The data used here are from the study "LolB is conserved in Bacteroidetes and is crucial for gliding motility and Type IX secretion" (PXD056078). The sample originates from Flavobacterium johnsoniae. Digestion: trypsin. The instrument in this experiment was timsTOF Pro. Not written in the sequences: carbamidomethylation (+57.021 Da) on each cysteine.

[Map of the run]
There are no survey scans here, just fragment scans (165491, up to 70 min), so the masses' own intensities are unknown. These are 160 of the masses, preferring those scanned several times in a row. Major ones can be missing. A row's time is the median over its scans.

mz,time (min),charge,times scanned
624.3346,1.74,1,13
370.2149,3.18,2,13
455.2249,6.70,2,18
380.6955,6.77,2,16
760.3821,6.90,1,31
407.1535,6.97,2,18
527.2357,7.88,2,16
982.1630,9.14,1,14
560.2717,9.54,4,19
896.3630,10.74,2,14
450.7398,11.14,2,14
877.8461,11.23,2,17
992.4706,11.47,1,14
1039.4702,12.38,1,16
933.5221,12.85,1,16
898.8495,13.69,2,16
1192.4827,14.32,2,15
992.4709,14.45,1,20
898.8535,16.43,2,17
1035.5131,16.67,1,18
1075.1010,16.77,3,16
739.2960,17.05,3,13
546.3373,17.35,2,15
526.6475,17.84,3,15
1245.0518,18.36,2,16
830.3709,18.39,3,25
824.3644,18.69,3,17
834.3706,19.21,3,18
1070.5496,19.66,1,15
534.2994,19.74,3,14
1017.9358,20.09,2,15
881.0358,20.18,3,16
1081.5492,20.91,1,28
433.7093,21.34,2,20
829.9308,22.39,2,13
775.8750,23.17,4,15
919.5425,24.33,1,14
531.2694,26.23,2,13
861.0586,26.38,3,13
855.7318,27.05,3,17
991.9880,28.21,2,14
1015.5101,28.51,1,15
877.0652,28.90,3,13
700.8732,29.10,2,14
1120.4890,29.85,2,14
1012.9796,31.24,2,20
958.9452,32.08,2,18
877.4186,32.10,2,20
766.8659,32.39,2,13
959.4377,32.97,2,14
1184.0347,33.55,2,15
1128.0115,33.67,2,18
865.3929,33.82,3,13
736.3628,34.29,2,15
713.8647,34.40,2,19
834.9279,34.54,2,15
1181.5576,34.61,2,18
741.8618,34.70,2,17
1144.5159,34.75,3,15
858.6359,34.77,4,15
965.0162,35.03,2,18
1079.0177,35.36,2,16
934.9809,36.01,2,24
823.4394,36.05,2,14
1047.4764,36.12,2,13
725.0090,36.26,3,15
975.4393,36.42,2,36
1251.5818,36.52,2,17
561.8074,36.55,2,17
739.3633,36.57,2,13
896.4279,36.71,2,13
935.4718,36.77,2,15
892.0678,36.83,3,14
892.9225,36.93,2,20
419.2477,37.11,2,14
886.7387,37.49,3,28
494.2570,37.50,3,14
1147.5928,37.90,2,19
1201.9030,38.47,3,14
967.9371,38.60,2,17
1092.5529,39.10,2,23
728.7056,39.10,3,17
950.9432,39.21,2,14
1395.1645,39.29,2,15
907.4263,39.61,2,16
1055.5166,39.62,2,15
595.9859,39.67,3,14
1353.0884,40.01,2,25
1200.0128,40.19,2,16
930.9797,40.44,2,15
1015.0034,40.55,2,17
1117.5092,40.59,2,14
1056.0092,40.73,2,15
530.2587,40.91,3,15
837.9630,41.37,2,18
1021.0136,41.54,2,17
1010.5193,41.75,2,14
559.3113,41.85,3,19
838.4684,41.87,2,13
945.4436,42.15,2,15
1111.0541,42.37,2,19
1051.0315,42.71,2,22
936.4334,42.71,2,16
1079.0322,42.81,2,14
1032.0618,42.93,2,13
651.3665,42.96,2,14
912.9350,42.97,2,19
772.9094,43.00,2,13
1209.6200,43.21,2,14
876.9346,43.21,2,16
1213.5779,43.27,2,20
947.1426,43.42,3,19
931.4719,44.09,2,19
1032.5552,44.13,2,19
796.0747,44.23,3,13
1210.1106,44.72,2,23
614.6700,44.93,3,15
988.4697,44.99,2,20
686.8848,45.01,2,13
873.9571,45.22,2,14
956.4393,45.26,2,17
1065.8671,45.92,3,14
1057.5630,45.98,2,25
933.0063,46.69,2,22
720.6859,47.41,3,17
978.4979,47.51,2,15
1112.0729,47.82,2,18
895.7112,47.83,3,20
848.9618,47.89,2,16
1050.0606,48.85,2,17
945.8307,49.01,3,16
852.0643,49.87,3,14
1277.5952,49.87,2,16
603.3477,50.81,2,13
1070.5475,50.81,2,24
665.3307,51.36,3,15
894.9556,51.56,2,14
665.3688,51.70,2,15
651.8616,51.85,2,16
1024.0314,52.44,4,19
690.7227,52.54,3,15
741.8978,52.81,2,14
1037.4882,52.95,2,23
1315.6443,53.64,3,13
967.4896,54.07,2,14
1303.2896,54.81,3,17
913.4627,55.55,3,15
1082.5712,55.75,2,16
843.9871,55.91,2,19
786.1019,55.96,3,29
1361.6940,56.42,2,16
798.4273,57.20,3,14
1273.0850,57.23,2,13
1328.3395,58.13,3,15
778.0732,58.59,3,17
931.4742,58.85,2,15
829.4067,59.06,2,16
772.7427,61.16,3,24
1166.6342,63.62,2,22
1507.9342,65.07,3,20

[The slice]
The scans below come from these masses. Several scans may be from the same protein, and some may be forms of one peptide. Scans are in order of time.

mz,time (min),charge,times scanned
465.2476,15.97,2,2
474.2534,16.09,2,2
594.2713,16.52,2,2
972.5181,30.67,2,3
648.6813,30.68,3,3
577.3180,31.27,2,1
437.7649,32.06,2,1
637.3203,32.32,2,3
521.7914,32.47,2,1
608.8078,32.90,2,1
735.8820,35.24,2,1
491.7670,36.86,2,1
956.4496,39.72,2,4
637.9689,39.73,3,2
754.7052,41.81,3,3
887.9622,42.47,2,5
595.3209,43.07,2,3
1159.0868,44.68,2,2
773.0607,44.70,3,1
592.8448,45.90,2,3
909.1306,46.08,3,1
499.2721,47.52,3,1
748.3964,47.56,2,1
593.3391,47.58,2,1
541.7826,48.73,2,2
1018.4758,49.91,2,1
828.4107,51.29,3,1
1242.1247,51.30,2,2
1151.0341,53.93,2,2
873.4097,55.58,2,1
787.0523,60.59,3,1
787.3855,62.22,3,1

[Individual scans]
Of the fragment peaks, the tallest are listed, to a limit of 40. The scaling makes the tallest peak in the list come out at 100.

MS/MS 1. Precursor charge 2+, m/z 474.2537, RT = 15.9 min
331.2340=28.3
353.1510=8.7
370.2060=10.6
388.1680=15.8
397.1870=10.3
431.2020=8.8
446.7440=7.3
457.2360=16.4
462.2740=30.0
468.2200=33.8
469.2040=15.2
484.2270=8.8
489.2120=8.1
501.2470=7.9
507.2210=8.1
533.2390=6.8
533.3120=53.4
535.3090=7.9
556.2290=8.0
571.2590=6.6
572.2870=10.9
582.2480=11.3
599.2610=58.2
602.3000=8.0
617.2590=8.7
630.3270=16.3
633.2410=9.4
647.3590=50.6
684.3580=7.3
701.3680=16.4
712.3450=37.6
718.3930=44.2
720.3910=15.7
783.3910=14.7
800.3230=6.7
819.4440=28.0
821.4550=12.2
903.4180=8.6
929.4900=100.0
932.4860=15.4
Annotation:
331.2340: y3
462.2740: y4
533.3120: y5
647.3590: y6
718.3930: y7
819.4440: y8
630.3270: y6-NH3
701.3680: y7-NH3
397.1870: b4-H2O
468.2200: b5-H2O
469.2040: b5-NH3
599.2610: b6-H2O
712.3450: b7-H2O
783.3910: b8-H2O
388.1680: int. ANAM
Likeliest peptide: QTANAMLAK
Chance of being right: 0.99
Protein: RagB/SusD domain protein (Fjoh_3126, A5FF76)

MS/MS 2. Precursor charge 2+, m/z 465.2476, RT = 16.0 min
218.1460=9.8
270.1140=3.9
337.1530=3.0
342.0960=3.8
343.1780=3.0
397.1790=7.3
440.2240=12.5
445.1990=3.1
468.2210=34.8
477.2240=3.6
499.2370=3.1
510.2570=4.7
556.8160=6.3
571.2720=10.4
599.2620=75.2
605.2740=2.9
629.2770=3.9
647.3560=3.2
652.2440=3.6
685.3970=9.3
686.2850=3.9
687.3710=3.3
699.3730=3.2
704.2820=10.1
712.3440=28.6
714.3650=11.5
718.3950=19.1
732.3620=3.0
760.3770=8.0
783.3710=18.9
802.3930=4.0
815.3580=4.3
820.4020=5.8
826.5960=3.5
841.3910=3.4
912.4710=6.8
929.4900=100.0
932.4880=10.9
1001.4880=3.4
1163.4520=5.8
Annotation:
218.1460: y2
647.3560: y6
718.3950: y7
397.1790: b4
468.2210: b5
599.2620: b6
712.3440: b7
783.3710: b8
440.2240: a5
929.4900: parent
Likeliest peptide: QT[Dehydrated]ANAMLAK
Chance of being right: 0.75
Protein: RagB/SusD domain protein (Fjoh_3126, A5FF76), if the peptide is right

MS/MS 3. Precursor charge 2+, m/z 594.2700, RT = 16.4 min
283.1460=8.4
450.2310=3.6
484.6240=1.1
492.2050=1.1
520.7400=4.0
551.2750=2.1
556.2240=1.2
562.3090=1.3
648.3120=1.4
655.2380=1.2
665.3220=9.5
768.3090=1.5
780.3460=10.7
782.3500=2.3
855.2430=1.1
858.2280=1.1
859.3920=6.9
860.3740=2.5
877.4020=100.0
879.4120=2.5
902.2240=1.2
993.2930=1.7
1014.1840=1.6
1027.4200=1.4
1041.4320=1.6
Annotation:
450.2310: y4
551.2750: y5
665.3220: y6
780.3460: y7
877.4020: y8
520.7400: y9(2+)
859.3920: y8-H2O
860.3740: y8-NH3
283.1460: a2
Likeliest peptide: FYPDNTSTSR
Chance of being right: 0.99
Protein: RagB/SusD domain protein (Fjoh_3126, A5FF76)

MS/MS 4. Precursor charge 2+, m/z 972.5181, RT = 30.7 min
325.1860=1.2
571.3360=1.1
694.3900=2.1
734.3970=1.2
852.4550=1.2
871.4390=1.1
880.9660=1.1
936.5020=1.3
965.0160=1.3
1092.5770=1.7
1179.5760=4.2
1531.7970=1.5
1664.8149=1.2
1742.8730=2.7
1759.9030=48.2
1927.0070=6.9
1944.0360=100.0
Annotation:
571.3360: y5
734.3970: y6
936.5020: y8
1092.5770: y10
1759.9030: y17
694.3900: b7
852.4550: b9
1531.7970: y15-NH3
1742.8730: y17-NH3
871.4390: y17-H2O(2+)
1944.0360: parent
325.1860: int. IPN
Likeliest peptide: AIPNLNAASGVTTYGRPNK
Chance of being right: 0.90
Protein: RagB/SusD domain protein (Fjoh_3126, A5FF76)

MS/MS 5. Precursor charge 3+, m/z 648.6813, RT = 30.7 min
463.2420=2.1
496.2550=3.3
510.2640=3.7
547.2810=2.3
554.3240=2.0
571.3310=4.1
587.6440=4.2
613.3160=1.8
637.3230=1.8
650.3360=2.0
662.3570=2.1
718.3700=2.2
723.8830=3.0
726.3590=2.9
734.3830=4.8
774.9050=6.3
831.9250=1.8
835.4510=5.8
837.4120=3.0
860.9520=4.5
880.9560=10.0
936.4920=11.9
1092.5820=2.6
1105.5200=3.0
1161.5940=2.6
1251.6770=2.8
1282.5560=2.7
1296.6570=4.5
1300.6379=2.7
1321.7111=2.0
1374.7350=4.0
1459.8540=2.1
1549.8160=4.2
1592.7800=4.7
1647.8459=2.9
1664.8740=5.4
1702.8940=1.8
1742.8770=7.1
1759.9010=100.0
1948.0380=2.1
The same neutral mass as scan 4, at another charge and at about the same time. The peaks in common include that scan's y5, y6, y8, y10 and y17.
Annotation:
571.3310: y5
734.3830: y6
835.4510: y7
936.4920: y8
1092.5820: y10
1321.7111: y13
718.3700: y14(2+)
774.9050: y15(2+)
831.9250: y16(2+)
1759.9010: y17
1161.5940: y11-H2O
1742.8770: y17-NH3
510.2640: int. PNLNA
Likeliest peptide: AIPNLNAASGVTTYGRPNK
Chance of being right: 0.99
Protein: RagB/SusD domain protein (Fjoh_3126, A5FF76)

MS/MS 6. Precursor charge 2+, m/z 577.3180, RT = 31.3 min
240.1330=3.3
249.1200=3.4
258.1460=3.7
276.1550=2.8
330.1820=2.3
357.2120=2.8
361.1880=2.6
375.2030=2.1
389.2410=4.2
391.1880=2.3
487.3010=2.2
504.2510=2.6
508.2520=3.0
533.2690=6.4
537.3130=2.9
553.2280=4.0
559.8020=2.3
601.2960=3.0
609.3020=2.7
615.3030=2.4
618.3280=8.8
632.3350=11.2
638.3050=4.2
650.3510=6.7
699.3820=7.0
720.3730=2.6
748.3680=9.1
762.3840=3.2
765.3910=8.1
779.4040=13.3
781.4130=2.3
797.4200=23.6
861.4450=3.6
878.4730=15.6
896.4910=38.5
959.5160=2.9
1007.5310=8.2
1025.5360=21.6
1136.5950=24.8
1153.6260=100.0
Annotation:
276.1550: y2
389.2410: y3
650.3510: y5
797.4200: y6
896.4910: y7
1025.5360: y8
258.1460: b2
357.2120: b3
618.3280: b5
765.3910: b6
878.4730: b7
1007.5310: b8
632.3350: y5-H2O
779.4040: y6-H2O
240.1330: b2-H2O
601.2960: b5-NH3
748.3680: b6-NH3
861.4450: b7-NH3
1153.6260: parent
361.1880: int. VFN
375.2030: int. NFI
Likeliest peptide: KEVFNFIEK
Chance of being right: 0.99
Protein: RagB/SusD domain protein (Fjoh_3126, A5FF76)

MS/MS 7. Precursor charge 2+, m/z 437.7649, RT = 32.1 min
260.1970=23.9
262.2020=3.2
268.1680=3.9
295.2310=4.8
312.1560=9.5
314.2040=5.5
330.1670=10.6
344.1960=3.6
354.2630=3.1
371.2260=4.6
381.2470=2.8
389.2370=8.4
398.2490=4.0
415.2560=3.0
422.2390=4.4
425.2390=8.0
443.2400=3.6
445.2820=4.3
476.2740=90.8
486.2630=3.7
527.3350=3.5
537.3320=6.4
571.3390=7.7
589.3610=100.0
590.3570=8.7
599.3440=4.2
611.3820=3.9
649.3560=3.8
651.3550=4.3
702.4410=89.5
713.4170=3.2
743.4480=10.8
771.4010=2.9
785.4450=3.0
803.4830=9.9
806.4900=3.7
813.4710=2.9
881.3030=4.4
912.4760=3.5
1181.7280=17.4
Annotation:
260.1970: y2
389.2370: y3
476.2740: y4
589.3610: y5
702.4410: y6
803.4830: y7
371.2260: y3-H2O
571.3390: y5-H2O
268.1680: b3-H2O
381.2470: b4-H2O
312.1560: int. ISE-H2O
330.1670: int. ISE
415.2560: int. TLIS
Likeliest peptide: ATLISELK
Chance of being right: 0.99
Protein: RagB/SusD domain protein (Fjoh_3126, A5FF76)

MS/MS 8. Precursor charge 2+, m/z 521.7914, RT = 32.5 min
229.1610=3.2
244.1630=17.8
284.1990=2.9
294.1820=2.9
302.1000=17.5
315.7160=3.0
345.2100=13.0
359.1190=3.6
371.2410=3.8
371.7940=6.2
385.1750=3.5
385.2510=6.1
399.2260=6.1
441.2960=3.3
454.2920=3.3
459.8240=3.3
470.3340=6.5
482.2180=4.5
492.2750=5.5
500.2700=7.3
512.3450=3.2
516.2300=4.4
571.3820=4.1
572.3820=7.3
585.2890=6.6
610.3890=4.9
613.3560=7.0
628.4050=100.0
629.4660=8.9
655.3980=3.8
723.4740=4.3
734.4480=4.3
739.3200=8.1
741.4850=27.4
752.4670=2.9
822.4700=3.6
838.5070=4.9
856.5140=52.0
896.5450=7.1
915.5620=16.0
Annotation:
244.1630: y2
345.2100: y3
571.3820: y5
628.4050: y6
741.4850: y7
371.2410: y7(2+)
856.5140: y8
302.1000: b3
585.2890: b6
610.3890: y6-H2O
723.4740: y7-H2O
838.5070: y8-H2O
284.1990: int. IGI
399.2260: int. DIGI
Likeliest peptide: GEDIGILTPK
Chance of being right: 0.99
Protein: TPM domain-containing protein (SAMN05444388_113104, A0A1M5UDL9)

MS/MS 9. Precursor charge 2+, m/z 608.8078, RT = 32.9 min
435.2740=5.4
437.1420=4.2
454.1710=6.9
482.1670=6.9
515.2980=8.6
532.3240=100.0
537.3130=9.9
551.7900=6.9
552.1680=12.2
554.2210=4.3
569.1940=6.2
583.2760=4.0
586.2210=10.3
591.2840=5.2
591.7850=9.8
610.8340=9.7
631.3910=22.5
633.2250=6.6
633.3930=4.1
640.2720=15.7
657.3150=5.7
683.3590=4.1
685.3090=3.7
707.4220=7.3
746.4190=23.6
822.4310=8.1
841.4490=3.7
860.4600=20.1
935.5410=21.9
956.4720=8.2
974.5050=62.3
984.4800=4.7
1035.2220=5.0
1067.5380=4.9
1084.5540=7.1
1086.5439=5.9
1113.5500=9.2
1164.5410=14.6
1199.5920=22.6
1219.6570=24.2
Annotation:
435.2740: y3
532.3240: y4
631.3910: y5
746.4190: y6
860.4600: y7
974.5050: y8
551.7900: y9(2+)
586.2210: b5
515.2980: y4-NH3
1084.5540: y9-H2O
454.1710: b4-NH3
569.1940: b5-NH3
Likeliest peptide: NQNNDVPFLR
Chance of being right: 0.99
Protein: RagB/SusD domain protein (Fjoh_3126, A5FF76)

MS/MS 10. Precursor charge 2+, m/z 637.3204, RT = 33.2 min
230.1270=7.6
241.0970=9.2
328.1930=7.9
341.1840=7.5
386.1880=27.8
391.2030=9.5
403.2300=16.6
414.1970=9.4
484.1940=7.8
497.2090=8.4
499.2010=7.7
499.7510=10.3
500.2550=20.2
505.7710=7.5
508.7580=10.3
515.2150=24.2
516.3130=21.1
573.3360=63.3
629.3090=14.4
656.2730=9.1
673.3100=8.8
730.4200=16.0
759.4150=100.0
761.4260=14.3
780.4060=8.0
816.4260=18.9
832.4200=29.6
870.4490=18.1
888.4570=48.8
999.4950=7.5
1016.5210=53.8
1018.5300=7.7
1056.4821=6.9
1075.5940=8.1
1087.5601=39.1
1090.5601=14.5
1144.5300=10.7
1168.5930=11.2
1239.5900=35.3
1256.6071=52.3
Annotation:
403.2300: y4
516.3130: y5
573.3360: y6
759.4150: y7
888.4570: y8
1016.5210: y9
508.7580: y9(2+)
1087.5601: y10
386.1880: b3
515.2150: b4
1056.4821: b9
870.4490: y8-H2O
999.4950: y9-NH3
499.7510: y9-H2O(2+)
500.2550: y9-NH3(2+)
497.2090: b4-H2O
230.1270: a2
Likeliest peptide: WAQEWGIGQAK
Chance of being right: 0.99
Protein: TPM domain-containing protein (SAMN05444388_113104, A0A1M5UDL9)

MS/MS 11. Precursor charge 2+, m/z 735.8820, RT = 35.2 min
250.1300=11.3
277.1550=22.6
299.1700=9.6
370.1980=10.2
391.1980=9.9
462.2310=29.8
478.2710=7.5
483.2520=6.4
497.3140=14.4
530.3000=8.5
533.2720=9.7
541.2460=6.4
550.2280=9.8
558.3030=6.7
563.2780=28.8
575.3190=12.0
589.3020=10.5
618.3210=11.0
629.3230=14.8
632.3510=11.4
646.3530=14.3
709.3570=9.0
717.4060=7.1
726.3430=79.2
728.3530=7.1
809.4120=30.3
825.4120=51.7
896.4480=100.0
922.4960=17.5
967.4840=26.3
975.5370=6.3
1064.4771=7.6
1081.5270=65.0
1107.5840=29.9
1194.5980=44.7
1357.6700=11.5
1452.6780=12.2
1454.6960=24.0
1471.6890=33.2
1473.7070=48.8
Annotation:
462.2310: y4
563.2780: y5
726.3430: y6
825.4120: y7
896.4480: y8
967.4840: y9
1081.5270: y10
1357.6700: y12
277.1550: b2
575.3190: b5
646.3530: b6
589.3020: y11-NH3(2+)
629.3230: b6-NH3
299.1700: int. LNA
391.1980: int. YLN
Likeliest peptide: LYLNAAVYTGTER
Chance of being right: 0.99
Protein: RagB/SusD domain protein (Fjoh_3126, A5FF76)
Probably mixed in: NYSGGAITTEFGVR, charge 2, m/z 736.35; its peaks: b6 550.2280, y7 809.4120, y8 922.4960, y11 1107.5840

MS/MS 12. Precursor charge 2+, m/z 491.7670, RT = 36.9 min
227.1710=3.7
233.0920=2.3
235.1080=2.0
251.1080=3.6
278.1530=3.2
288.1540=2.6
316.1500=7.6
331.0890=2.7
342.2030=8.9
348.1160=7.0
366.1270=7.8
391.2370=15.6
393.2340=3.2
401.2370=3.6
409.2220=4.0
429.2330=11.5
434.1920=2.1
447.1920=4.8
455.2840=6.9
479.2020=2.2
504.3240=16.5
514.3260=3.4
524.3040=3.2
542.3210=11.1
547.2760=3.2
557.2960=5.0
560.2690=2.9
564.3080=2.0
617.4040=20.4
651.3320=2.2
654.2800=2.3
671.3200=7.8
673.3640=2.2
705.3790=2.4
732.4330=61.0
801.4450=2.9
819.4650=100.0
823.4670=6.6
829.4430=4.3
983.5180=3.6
Annotation:
278.1530: y2
391.2370: y3
504.3240: y4
617.4040: y5
732.4330: y6
819.4650: y7
366.1270: b3
705.3790: b6
801.4450: y7-H2O
233.0920: b2-H2O
348.1160: b3-H2O
316.1500: int. SDI
342.2030: int. DIL
429.2330: int. SDIL
455.2840: int. DILL
Likeliest peptide: YSDILLMK
Chance of being right: 0.99
Protein: RagB/SusD domain protein (Fjoh_3126, A5FF76)

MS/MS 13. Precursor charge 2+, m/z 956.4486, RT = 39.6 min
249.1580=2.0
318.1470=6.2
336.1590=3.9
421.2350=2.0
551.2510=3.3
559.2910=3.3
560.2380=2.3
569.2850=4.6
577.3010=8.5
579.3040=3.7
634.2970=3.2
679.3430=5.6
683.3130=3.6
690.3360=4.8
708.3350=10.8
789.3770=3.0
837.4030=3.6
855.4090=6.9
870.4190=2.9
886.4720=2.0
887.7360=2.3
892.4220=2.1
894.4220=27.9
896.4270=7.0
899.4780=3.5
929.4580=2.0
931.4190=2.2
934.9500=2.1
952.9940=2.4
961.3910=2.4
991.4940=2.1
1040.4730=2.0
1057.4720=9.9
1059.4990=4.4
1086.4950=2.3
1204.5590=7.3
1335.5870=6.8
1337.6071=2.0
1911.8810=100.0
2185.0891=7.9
Annotation:
569.2850: y5
894.4220: y8
1057.4720: y9
1204.5590: y10
1335.5870: y11
870.4190: y14(2+)
336.1590: b3
577.3010: b5
708.3350: b6
855.4090: b7
1040.4730: y9-NH3
318.1470: b3-H2O
559.2910: b5-H2O
690.3360: b6-H2O
837.4030: b7-H2O
1911.8810: parent
Likeliest peptide: ATYLQMFYPNNGPHMK
Chance of being right: 0.90
Protein: RagB/SusD domain protein (Fjoh_3126, A5FF76)

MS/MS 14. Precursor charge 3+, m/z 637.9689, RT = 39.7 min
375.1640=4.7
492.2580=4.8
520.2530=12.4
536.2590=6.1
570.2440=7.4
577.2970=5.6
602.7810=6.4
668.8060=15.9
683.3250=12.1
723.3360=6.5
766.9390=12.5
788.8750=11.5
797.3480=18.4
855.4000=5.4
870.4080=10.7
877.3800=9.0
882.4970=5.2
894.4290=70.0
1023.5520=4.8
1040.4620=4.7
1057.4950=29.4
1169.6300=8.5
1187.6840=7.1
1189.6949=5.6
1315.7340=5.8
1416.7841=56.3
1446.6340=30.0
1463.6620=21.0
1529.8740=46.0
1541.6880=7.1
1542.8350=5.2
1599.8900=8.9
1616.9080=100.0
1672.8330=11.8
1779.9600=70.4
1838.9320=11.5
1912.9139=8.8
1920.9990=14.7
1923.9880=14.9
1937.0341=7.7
Same neutral mass as scan 13, at another charge and at about the same time. Shared peaks include scan 13's b5, b7, y8, y9 and y14(2+).
Annotation:
683.3250: y6
894.4290: y8
1057.4950: y9
602.7810: y10(2+)
1463.6620: y12
788.8750: y13(2+)
870.4080: y14(2+)
577.2970: b5
855.4000: b7
1040.4620: y9-NH3
1446.6340: y12-NH3
375.1640: int. YPN
Likeliest peptide: ATYLQMFYPNNGPHMK
Chance of being right: 0.99
Protein: RagB/SusD domain protein (Fjoh_3126, A5FF76)

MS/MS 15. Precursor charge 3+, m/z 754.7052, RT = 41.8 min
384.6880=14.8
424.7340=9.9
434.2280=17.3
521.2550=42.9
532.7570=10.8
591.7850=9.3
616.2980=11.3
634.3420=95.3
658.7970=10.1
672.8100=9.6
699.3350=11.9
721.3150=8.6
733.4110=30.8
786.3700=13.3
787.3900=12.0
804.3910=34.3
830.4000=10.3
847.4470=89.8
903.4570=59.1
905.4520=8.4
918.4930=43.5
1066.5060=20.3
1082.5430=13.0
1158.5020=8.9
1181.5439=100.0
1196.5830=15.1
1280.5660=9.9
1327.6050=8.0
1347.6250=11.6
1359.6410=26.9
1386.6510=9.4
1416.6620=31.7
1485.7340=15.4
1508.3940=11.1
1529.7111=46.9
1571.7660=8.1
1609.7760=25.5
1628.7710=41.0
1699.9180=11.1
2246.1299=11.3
Annotation:
434.2280: y4
521.2550: y5
634.3420: y6
733.4110: y7
847.4470: y8
918.4930: y9
1196.5830: y11
1359.6410: y12
616.2980: b5
804.3910: b7
903.4570: b8
1066.5060: b9
1181.5439: b10
672.8100: b11(2+)
1529.7111: b13
1628.7710: b14
532.7570: y10-NH3(2+)
699.3350: b6-H2O
786.3700: b7-H2O
1327.6050: b11-NH3
Likeliest peptide: KPDFQTSVYDYANVLSASEK
Chance of being right: 0.99
Protein: TPM domain-containing protein (SAMN05444388_113104, A0A1M5UDL9)

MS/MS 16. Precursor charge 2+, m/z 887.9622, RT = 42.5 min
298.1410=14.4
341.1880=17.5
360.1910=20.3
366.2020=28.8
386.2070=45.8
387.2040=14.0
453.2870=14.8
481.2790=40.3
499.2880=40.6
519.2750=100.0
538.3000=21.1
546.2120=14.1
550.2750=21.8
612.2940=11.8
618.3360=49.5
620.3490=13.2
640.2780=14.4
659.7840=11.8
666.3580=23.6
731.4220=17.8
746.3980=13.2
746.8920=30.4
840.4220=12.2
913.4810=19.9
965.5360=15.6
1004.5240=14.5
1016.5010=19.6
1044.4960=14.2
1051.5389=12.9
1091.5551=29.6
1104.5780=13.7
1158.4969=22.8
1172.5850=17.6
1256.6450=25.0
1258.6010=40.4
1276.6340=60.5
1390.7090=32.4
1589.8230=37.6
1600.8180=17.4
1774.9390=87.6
Annotation:
519.2750: y4
618.3360: y5
731.4220: y6
1004.5240: y9
1091.5551: y10
1276.6340: y12
1589.8230: y15
386.2070: b5
499.2880: b6
1044.4960: b12
1256.6450: b14
1600.8180: b17
1258.6010: y12-H2O
481.2790: b6-H2O
538.3000: b7-H2O
666.3580: b8-H2O
840.4220: b10-H2O
1016.5010: a12
Likeliest peptide: GGAVTLGQSSDALVNMVR
Chance of being right: 0.99
Protein: RagB/SusD domain protein (Fjoh_3126, A5FF76)

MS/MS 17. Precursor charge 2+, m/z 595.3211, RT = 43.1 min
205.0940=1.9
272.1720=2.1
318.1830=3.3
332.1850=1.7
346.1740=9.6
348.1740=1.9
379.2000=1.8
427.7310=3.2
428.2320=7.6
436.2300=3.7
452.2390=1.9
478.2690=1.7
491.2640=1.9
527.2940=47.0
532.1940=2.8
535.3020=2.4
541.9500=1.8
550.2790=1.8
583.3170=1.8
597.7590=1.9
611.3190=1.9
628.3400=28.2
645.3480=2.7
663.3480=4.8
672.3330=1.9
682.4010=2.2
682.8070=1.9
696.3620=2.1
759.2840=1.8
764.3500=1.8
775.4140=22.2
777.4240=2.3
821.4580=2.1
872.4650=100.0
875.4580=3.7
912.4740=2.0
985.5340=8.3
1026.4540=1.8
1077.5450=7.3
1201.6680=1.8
Annotation:
272.1720: y2
527.2940: y5
628.3400: y6
775.4140: y7
872.4650: y8
985.5340: y9
205.0940: b2
318.1830: b3
663.3480: b6
611.3190: y6-NH3
379.2000: y7-H2O(2+)
427.7310: y8-H2O(2+)
645.3480: b6-H2O
346.1740: int. PFT
Likeliest peptide: FGLPFTPSAPR
Chance of being right: 0.99
Protein: RagB/SusD domain protein (Fjoh_3126, A5FF76)

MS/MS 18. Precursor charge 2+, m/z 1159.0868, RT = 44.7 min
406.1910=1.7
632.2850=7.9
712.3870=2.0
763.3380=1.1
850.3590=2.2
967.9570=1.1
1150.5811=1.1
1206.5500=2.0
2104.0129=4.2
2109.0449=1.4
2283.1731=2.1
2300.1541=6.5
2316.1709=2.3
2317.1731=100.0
Annotation:
406.1910: y4
632.2850: y6
850.3590: y8
967.9570: y18(2+)
1150.5811: parent-NH3(2+)
2317.1731: parent
Likeliest peptide: VIGLSNQSISILNQSMPEGSDK
Chance of being right: 0.90
Protein: RagB/SusD domain protein (Fjoh_3126, A5FF76)

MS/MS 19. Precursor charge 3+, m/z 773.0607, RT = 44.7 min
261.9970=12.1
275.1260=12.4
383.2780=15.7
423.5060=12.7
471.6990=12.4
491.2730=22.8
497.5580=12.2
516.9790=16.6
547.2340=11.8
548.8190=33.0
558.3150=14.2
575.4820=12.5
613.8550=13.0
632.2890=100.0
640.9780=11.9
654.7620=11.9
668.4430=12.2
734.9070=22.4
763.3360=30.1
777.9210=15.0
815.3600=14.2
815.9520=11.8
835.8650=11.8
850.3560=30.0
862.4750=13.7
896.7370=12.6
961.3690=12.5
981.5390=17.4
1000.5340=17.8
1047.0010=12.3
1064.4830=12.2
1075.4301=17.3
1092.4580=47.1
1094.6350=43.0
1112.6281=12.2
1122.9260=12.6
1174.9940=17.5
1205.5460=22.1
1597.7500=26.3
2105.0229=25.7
Annotation:
632.2890: y6
763.3360: y7
850.3560: y8
1092.4580: y10
1205.5460: y11
2105.0229: y20
1112.6281: b11
1075.4301: y10-NH3
981.5390: b10-H2O
1094.6350: b11-H2O
Likeliest peptide: VIGLSNQSISILNQSMPEGSDK
Chance of being right: 0.90
Protein: RagB/SusD domain protein (Fjoh_3126, A5FF76)

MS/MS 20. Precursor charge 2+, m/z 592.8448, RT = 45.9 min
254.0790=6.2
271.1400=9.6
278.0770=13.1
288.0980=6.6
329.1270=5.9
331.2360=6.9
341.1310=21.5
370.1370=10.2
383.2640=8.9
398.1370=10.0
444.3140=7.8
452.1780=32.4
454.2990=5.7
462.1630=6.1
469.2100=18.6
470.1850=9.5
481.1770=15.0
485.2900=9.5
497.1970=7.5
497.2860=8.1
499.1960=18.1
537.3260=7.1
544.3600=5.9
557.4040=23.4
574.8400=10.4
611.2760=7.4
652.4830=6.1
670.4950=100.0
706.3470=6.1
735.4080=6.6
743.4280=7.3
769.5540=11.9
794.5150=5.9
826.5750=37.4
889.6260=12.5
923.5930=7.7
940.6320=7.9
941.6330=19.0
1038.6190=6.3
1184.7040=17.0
Annotation:
331.2360: y3
444.3140: y4
557.4040: y5
670.4950: y6
769.5540: y7
826.5750: y8
940.6320: y9
923.5930: y9-NH3
1038.6190: y10-NH3
398.1370: b4-H2O
497.1970: b5-H2O
611.2760: b6-NH3
271.1400: int. NGV
383.2640: int. GVLI
Likeliest peptide: EDNGVLILLAK
Chance of being right: 0.95
Protein: TPM domain-containing protein (SAMN05444388_113104, A0A1M5UDL9)

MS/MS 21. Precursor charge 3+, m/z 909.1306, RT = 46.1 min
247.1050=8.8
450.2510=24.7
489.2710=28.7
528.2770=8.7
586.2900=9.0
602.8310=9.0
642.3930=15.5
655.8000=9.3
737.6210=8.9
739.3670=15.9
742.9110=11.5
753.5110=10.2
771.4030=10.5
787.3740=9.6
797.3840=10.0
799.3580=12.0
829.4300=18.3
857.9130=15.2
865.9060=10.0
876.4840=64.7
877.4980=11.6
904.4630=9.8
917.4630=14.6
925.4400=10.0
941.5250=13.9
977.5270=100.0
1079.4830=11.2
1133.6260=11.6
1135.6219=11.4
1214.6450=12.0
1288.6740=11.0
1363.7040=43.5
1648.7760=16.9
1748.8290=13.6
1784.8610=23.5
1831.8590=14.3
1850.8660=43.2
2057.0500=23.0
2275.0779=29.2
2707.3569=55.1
Annotation:
450.2510: y4
876.4840: y8
977.5270: y9
489.2710: y9(2+)
1133.6260: y11
1784.8610: y16
771.4030: b6
941.5250: b8
1363.7040: b11
739.3670: b12(2+)
1748.8290: b15
925.4400: b16(2+)
1214.6450: b10-H2O
865.9060: b15-H2O(2+)
1831.8590: b16-H2O
Likeliest peptide: NKQWLTGLQYMNDGVTPVMVTTTK
Chance of being right: 0.90
Protein: RagB/SusD domain protein (Fjoh_3126, A5FF76)

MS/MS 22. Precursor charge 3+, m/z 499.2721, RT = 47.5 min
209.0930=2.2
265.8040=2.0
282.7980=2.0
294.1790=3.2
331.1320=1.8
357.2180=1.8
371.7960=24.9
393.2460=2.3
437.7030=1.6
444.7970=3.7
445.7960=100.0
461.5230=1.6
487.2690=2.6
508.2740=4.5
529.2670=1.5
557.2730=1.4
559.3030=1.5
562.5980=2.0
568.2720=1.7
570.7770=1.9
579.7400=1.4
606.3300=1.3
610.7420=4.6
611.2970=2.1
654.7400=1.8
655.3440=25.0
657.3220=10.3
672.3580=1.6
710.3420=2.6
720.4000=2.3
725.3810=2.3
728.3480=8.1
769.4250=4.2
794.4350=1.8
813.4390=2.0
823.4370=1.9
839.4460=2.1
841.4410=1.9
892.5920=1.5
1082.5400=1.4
Annotation:
294.1790: y2
393.2460: y3
508.2740: y4
655.3440: y5
839.4460: y7
1082.5400: y10
657.3220: b7
728.3480: b8
841.4410: b9
710.3420: b8-H2O
823.4370: b9-H2O
813.4390: a9
Likeliest peptide: GLDKGADALFDVFK
Chance of being right: 0.90
Protein: TPM domain-containing protein (SAMN05444388_113104, A0A1M5UDL9)

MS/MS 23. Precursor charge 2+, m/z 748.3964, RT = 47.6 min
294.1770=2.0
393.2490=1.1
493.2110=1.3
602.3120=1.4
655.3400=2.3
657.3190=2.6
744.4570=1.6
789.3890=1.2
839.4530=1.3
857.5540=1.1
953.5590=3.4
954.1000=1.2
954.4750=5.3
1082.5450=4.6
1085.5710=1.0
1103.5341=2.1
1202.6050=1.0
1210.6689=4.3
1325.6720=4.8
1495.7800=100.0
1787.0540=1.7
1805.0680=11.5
Same neutral mass as scan 22, in a different charge state and at about the same time. Recurring here: that scan's b7, y2, y3, y5, y7 and y10.
Annotation:
294.1770: y2
393.2490: y3
655.3400: y5
839.4530: y7
954.4750: y8
1082.5450: y10
1210.6689: y11
1325.6720: y12
657.3190: b7
1103.5341: b11
1202.6050: b12
1495.7800: parent
Likeliest peptide: GLDKGADALFDVFK
Chance of being right: 0.99
Protein: TPM domain-containing protein (SAMN05444388_113104, A0A1M5UDL9)

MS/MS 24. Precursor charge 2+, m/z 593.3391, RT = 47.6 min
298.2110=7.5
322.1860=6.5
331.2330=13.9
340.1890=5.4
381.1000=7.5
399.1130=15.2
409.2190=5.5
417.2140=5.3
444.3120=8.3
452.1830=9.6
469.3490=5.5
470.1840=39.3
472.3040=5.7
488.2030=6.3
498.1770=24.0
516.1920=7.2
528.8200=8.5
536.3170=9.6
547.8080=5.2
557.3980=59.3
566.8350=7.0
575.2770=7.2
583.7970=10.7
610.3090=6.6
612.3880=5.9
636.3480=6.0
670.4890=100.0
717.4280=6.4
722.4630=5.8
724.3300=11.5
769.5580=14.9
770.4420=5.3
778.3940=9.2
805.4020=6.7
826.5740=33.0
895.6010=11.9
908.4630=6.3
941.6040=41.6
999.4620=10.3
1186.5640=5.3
Against scan 20, this peptide measures about 0.99 Da heavier. Shared peaks include that scan's y3, y4, y5, y6, y7 and y8. Moved by the same mass: that scan's y9 to 941.6040.
Annotation:
331.2330: y3
444.3120: y4
557.3980: y5
670.4890: y6
769.5580: y7
826.5740: y8
941.6040: y9
528.8200: y10(2+)
516.1920: b5
399.1130: b4-H2O
498.1770: b5-H2O
298.2110: int. LLA
Likeliest peptide: EDN[Deamidated]GVLILLAK
Chance of being right: 0.95
Protein: TPM domain-containing protein (SAMN05444388_113104, A0A1M5UDL9)

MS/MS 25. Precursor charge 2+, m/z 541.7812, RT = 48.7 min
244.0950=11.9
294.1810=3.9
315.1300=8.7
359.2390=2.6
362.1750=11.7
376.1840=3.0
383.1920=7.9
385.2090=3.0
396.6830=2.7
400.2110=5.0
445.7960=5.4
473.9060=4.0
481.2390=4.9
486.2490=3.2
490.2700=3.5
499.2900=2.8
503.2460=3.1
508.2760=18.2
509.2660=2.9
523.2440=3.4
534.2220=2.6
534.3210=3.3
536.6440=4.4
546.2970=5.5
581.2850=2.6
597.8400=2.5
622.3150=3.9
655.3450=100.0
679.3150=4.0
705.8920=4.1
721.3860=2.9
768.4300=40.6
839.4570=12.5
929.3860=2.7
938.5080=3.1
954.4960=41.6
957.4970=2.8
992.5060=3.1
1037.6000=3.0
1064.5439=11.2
Compared with scan 23, this peptide measures about 413.23 Da lighter. The peaks in common include scan 23's y2, y5 and y8. Shifted by that mass: that scan's b7 to 244.0950 (b3 here).
Annotation:
294.1810: y2
508.2760: y4
655.3450: y5
768.4300: y6
954.4960: y8
244.0950: b3
315.1300: b4
490.2700: y4-H2O
376.1840: int. LFD
Likeliest peptide: GADALFDVFK
Chance of being right: 0.99
Protein: TPM domain-containing protein (SAMN05444388_113104, A0A1M5UDL9)

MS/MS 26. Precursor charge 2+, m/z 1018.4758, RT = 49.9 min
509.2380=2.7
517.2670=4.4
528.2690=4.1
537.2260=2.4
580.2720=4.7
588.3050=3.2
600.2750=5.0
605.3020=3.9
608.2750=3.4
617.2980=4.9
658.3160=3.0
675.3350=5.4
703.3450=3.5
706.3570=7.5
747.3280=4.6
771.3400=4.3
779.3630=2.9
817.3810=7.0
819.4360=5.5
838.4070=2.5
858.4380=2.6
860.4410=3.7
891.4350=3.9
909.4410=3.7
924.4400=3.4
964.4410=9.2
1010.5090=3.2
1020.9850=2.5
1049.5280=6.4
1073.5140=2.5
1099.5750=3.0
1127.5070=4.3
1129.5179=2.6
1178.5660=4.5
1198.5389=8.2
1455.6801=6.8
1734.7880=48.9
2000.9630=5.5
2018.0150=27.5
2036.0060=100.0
Annotation:
517.2670: y4
588.3050: y5
703.3450: y6
817.3810: y7
964.4410: y8
1127.5070: y9
1198.5389: y10
1734.7880: y14
924.4400: y15(2+)
528.2690: b5
675.3350: b6
838.4070: b7
909.4410: b8
891.4350: b8-H2O
608.2750: int. PEFYA
771.3400: int. PEFYAY
Likeliest peptide: STLPEFYAYFNDANDIR
Chance of being right: 0.99
Protein: RagB/SusD domain protein (Fjoh_3126, A5FF76)
Probably mixed in: QNFNLQLETEITSAWNK, charge 2, m/z 1018.51; its peaks: y5 605.3020, y6 706.3570, y7 819.4360, y9 1049.5280, y10 1178.5660

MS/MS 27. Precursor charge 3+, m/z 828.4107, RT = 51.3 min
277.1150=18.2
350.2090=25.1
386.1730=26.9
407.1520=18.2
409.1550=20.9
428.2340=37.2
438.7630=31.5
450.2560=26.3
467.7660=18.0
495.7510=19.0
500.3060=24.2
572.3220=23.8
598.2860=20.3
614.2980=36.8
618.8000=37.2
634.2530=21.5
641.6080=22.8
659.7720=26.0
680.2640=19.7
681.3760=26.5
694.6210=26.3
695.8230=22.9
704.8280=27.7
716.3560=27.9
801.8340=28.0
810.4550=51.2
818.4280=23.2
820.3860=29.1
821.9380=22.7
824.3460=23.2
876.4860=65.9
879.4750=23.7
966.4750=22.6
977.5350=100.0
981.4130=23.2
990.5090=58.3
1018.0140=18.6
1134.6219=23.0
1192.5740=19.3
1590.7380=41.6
Against scan 21, the neutral mass is about 242.16 Da lighter. The peaks in common include scan 21's y4, y8 and y9.
Annotation:
450.2560: y4
876.4860: y8
977.5350: y9
428.2340: b3
990.5090: b8
820.3860: y15-NH3(2+)
681.3760: b6-H2O
1590.7380: b14-NH3
409.1550: int. YMN
Likeliest peptide: QWLTGLQYMNDGVTPVMVTTTK
Chance of being right: 0.60
Protein: RagB/SusD domain protein (Fjoh_3126, A5FF76), if the peptide is right

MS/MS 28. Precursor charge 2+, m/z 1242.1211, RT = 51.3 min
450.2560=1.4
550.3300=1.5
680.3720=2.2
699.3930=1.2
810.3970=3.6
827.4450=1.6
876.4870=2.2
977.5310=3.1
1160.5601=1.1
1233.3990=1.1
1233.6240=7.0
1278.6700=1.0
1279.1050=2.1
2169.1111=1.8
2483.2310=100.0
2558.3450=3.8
Relative to scan 21, the neutral mass is about 242.14 Da lighter. Recurring here: scan 21's y4, y8 and y9. Moved by the same mass: scan 21's b8 to 699.3930 (b6 here).
Annotation:
450.2560: y4
680.3720: y6
876.4870: y8
977.5310: y9
2169.1111: y20
699.3930: b6
827.4450: b7
1233.6240: parent-NH3(2+)
2483.2310: parent
Likeliest peptide: QWLTGLQYMNDGVTPVMVTTTK
Chance of being right: 0.90
Protein: RagB/SusD domain protein (Fjoh_3126, A5FF76)

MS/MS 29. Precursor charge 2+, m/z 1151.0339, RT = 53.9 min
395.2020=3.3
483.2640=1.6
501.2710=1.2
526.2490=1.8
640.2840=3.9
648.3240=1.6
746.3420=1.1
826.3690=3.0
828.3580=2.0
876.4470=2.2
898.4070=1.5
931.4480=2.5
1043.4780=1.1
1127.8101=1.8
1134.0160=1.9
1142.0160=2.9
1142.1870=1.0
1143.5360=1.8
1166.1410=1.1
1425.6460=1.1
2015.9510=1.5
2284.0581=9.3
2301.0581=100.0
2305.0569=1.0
Annotation:
395.2020: y3
526.2490: y4
640.2840: y5
826.3690: y6
1425.6460: y12
1043.4780: y18(2+)
501.2710: b5
648.3240: b6
876.4470: b8
483.2640: b5-H2O
746.3420: b7-NH3
1142.0160: parent-H2O(2+)
2301.0581: parent
Likeliest peptide: QSATLFDLGNDEIAWNMGYR
Chance of being right: 0.90
Protein: RagB/SusD domain protein (Fjoh_3126, A5FF76)

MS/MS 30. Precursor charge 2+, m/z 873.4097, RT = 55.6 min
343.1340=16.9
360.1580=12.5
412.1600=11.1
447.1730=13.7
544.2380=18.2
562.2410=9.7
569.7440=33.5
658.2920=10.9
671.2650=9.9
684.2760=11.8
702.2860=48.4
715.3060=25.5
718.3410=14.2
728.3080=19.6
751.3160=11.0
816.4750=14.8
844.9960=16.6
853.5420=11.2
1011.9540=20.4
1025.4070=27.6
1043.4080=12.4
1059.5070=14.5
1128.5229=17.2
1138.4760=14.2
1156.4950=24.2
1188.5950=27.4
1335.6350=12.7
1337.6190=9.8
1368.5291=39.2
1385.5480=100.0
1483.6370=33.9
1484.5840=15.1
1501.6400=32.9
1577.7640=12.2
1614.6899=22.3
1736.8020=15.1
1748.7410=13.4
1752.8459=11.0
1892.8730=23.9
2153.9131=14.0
Annotation:
343.1340: b5
1043.4080: b14
1156.4950: b15
1501.6400: b18
1614.6899: b19
412.1600: b6-H2O
1025.4070: b14-H2O
1138.4760: b15-H2O
1385.5480: b17-NH3
1483.6370: b18-H2O
1484.5840: b18-NH3
360.1580: int. LMD
544.2380: int. PSLMD
Likeliest peptide: GGGGNSGSNGGGPSLMDVIL
Chance of being right: 0.85
Protein: TPM domain-containing protein (SAMN05444388_113104, A0A1M5UDL9)

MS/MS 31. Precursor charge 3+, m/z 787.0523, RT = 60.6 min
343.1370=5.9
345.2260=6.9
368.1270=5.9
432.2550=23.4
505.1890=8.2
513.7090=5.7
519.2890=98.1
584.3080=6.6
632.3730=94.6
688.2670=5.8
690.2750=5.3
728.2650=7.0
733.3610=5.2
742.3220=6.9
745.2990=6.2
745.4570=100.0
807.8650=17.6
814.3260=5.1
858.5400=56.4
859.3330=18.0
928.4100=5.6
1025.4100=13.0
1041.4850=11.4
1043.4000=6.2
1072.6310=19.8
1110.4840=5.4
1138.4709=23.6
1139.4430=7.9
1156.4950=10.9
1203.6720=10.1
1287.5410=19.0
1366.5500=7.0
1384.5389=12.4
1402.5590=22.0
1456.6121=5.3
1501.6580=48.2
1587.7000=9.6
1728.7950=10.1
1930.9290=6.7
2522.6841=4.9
Compared with scan 30, the neutral mass is about 613.33 Da heavier. Recurring here: that scan's b5, b14, b15 and b18.
Annotation:
345.2260: y3
432.2550: y4
519.2890: y5
632.3730: y6
745.4570: y7
858.5400: y8
1072.6310: y10
1203.6720: y11
343.1370: b5
688.2670: b9
745.2990: b10
859.3330: b12
1043.4000: b14
1156.4950: b15
1287.5410: b16
1402.5590: b17
1501.6580: b18
728.2650: b10-NH3
1025.4100: b14-H2O
1138.4709: b15-H2O
1384.5389: b17-H2O
Likeliest peptide: GGGGNSGSNGGGPSLMDVILLSSLGR
Chance of being right: 0.90
Protein: TPM domain-containing protein (SAMN05444388_113104, A0A1M5UDL9)

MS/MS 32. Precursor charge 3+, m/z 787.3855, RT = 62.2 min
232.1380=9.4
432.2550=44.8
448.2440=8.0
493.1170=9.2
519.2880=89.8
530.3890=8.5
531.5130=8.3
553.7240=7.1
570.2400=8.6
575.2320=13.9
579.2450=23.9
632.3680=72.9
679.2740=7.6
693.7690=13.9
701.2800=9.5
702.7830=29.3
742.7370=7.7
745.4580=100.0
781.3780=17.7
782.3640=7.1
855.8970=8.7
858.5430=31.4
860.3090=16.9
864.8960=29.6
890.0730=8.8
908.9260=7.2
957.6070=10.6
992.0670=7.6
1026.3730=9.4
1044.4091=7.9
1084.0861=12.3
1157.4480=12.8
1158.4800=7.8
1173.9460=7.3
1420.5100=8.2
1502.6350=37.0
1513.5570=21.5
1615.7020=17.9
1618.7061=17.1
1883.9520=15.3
Against scan 31, this peptide measures about 1.00 Da heavier. The peaks in common include that scan's y4, y5, y6, y7 and y8. Shifted by that mass: scan 31's b14 to 1044.4091, b18 to 1502.6350.
Annotation:
232.1380: y2
432.2550: y4
519.2880: y5
632.3680: y6
745.4580: y7
858.5430: y8
957.6070: y9
860.3090: b12
1044.4091: b14
1502.6350: b18
1615.7020: b19
1026.3730: b14-H2O
781.3780: parent-H2O(3+)
Likeliest peptide: GGGGNSGSN[Deamidated]GGGPSLMDVILLSSLGR
Chance of being right: 0.70
Lower-ranked matches: GGGGN[Deamidated]SGSNGGGPSLMDVILLSSLGR (0.15)
Protein: TPM domain-containing protein (SAMN05444388_113104, A0A1M5UDL9)

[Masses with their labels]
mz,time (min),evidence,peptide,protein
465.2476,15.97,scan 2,QT[Dehydrated]ANAMLAK (uncertain),"RagB/SusD domain protein (A5FF76), if the peptide is right"
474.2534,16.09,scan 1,QTANAMLAK,RagB/SusD domain protein (A5FF76)
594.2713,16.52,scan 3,FYPDNTSTSR,RagB/SusD domain protein (A5FF76)
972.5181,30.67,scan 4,AIPNLNAASGVTTYGRPNK,RagB/SusD domain protein (A5FF76)
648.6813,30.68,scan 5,AIPNLNAASGVTTYGRPNK,RagB/SusD domain protein (A5FF76)
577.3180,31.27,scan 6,KEVFNFIEK,RagB/SusD domain protein (A5FF76)
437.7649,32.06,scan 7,ATLISELK,RagB/SusD domain protein (A5FF76)
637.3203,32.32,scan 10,WAQEWGIGQAK,TPM domain-containing protein (A0A1M5UDL9)
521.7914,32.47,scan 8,GEDIGILTPK,TPM domain-containing protein (A0A1M5UDL9)
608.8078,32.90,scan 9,NQNNDVPFLR,RagB/SusD domain protein (A5FF76)
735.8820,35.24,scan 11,LYLNAAVYTGTER,RagB/SusD domain protein (A5FF76)
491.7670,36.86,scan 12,YSDILLMK,RagB/SusD domain protein (A5FF76)
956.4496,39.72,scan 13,ATYLQMFYPNNGPHMK,RagB/SusD domain protein (A5FF76)
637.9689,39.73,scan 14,ATYLQMFYPNNGPHMK,RagB/SusD domain protein (A5FF76)
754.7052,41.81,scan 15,KPDFQTSVYDYANVLSASEK,TPM domain-containing protein (A0A1M5UDL9)
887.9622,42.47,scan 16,GGAVTLGQSSDALVNMVR,RagB/SusD domain protein (A5FF76)
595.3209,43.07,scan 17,FGLPFTPSAPR,RagB/SusD domain protein (A5FF76)
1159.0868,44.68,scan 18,VIGLSNQSISILNQSMPEGSDK,RagB/SusD domain protein (A5FF76)
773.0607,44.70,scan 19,VIGLSNQSISILNQSMPEGSDK,RagB/SusD domain protein (A5FF76)
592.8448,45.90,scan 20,EDNGVLILLAK,TPM domain-containing protein (A0A1M5UDL9)
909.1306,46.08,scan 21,NKQWLTGLQYMNDGVTPVMVTTTK,RagB/SusD domain protein (A5FF76)
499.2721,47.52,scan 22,GLDKGADALFDVFK,TPM domain-containing protein (A0A1M5UDL9)
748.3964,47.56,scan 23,GLDKGADALFDVFK,TPM domain-containing protein (A0A1M5UDL9)
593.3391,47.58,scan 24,EDN[Deamidated]GVLILLAK,TPM domain-containing protein (A0A1M5UDL9)
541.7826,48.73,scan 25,GADALFDVFK,TPM domain-containing protein (A0A1M5UDL9)
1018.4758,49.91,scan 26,STLPEFYAYFNDANDIR,RagB/SusD domain protein (A5FF76)
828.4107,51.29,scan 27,QWLTGLQYMNDGVTPVMVTTTK (uncertain),"RagB/SusD domain protein (A5FF76), if the peptide is right"
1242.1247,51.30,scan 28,QWLTGLQYMNDGVTPVMVTTTK,RagB/SusD domain protein (A5FF76)
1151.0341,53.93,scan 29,QSATLFDLGNDEIAWNMGYR,RagB/SusD domain protein (A5FF76)
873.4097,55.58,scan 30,GGGGNSGSNGGGPSLMDVIL,TPM domain-containing protein (A0A1M5UDL9)
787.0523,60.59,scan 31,GGGGNSGSNGGGPSLMDVILLSSLGR,TPM domain-containing protein (A0A1M5UDL9)
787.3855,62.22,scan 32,GGGGNSGSN[Deamidated]GGGPSLMDVILLSSLGR (site uncertain),TPM domain-containing protein (A0A1M5UDL9)

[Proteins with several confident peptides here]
- Scans 1, 3, 4, 5, 6, 7, 9, 11, 12, 13, 14, 16, 17, 18, 19, 21, 26, 28 and 29: 16 peptides of RagB/SusD domain protein (Fjoh_3126, A5FF76). These scans cover residues 114-143, 178-186, 191-231, 254-269, 305-356, 386-405, 409-436 and 443-460 of its 537 residues. Scans 2 and 27 may belong here too.
- Scans 8, 10, 15, 20, 22, 23, 24, 25, 30, 31 and 32: 8 peptides of TPM domain-containing protein (SAMN05444388_113104, A0A1M5UDL9). These scans cover residues 39-58, 86-117, 159-172 and 209-234 of its 275 residues.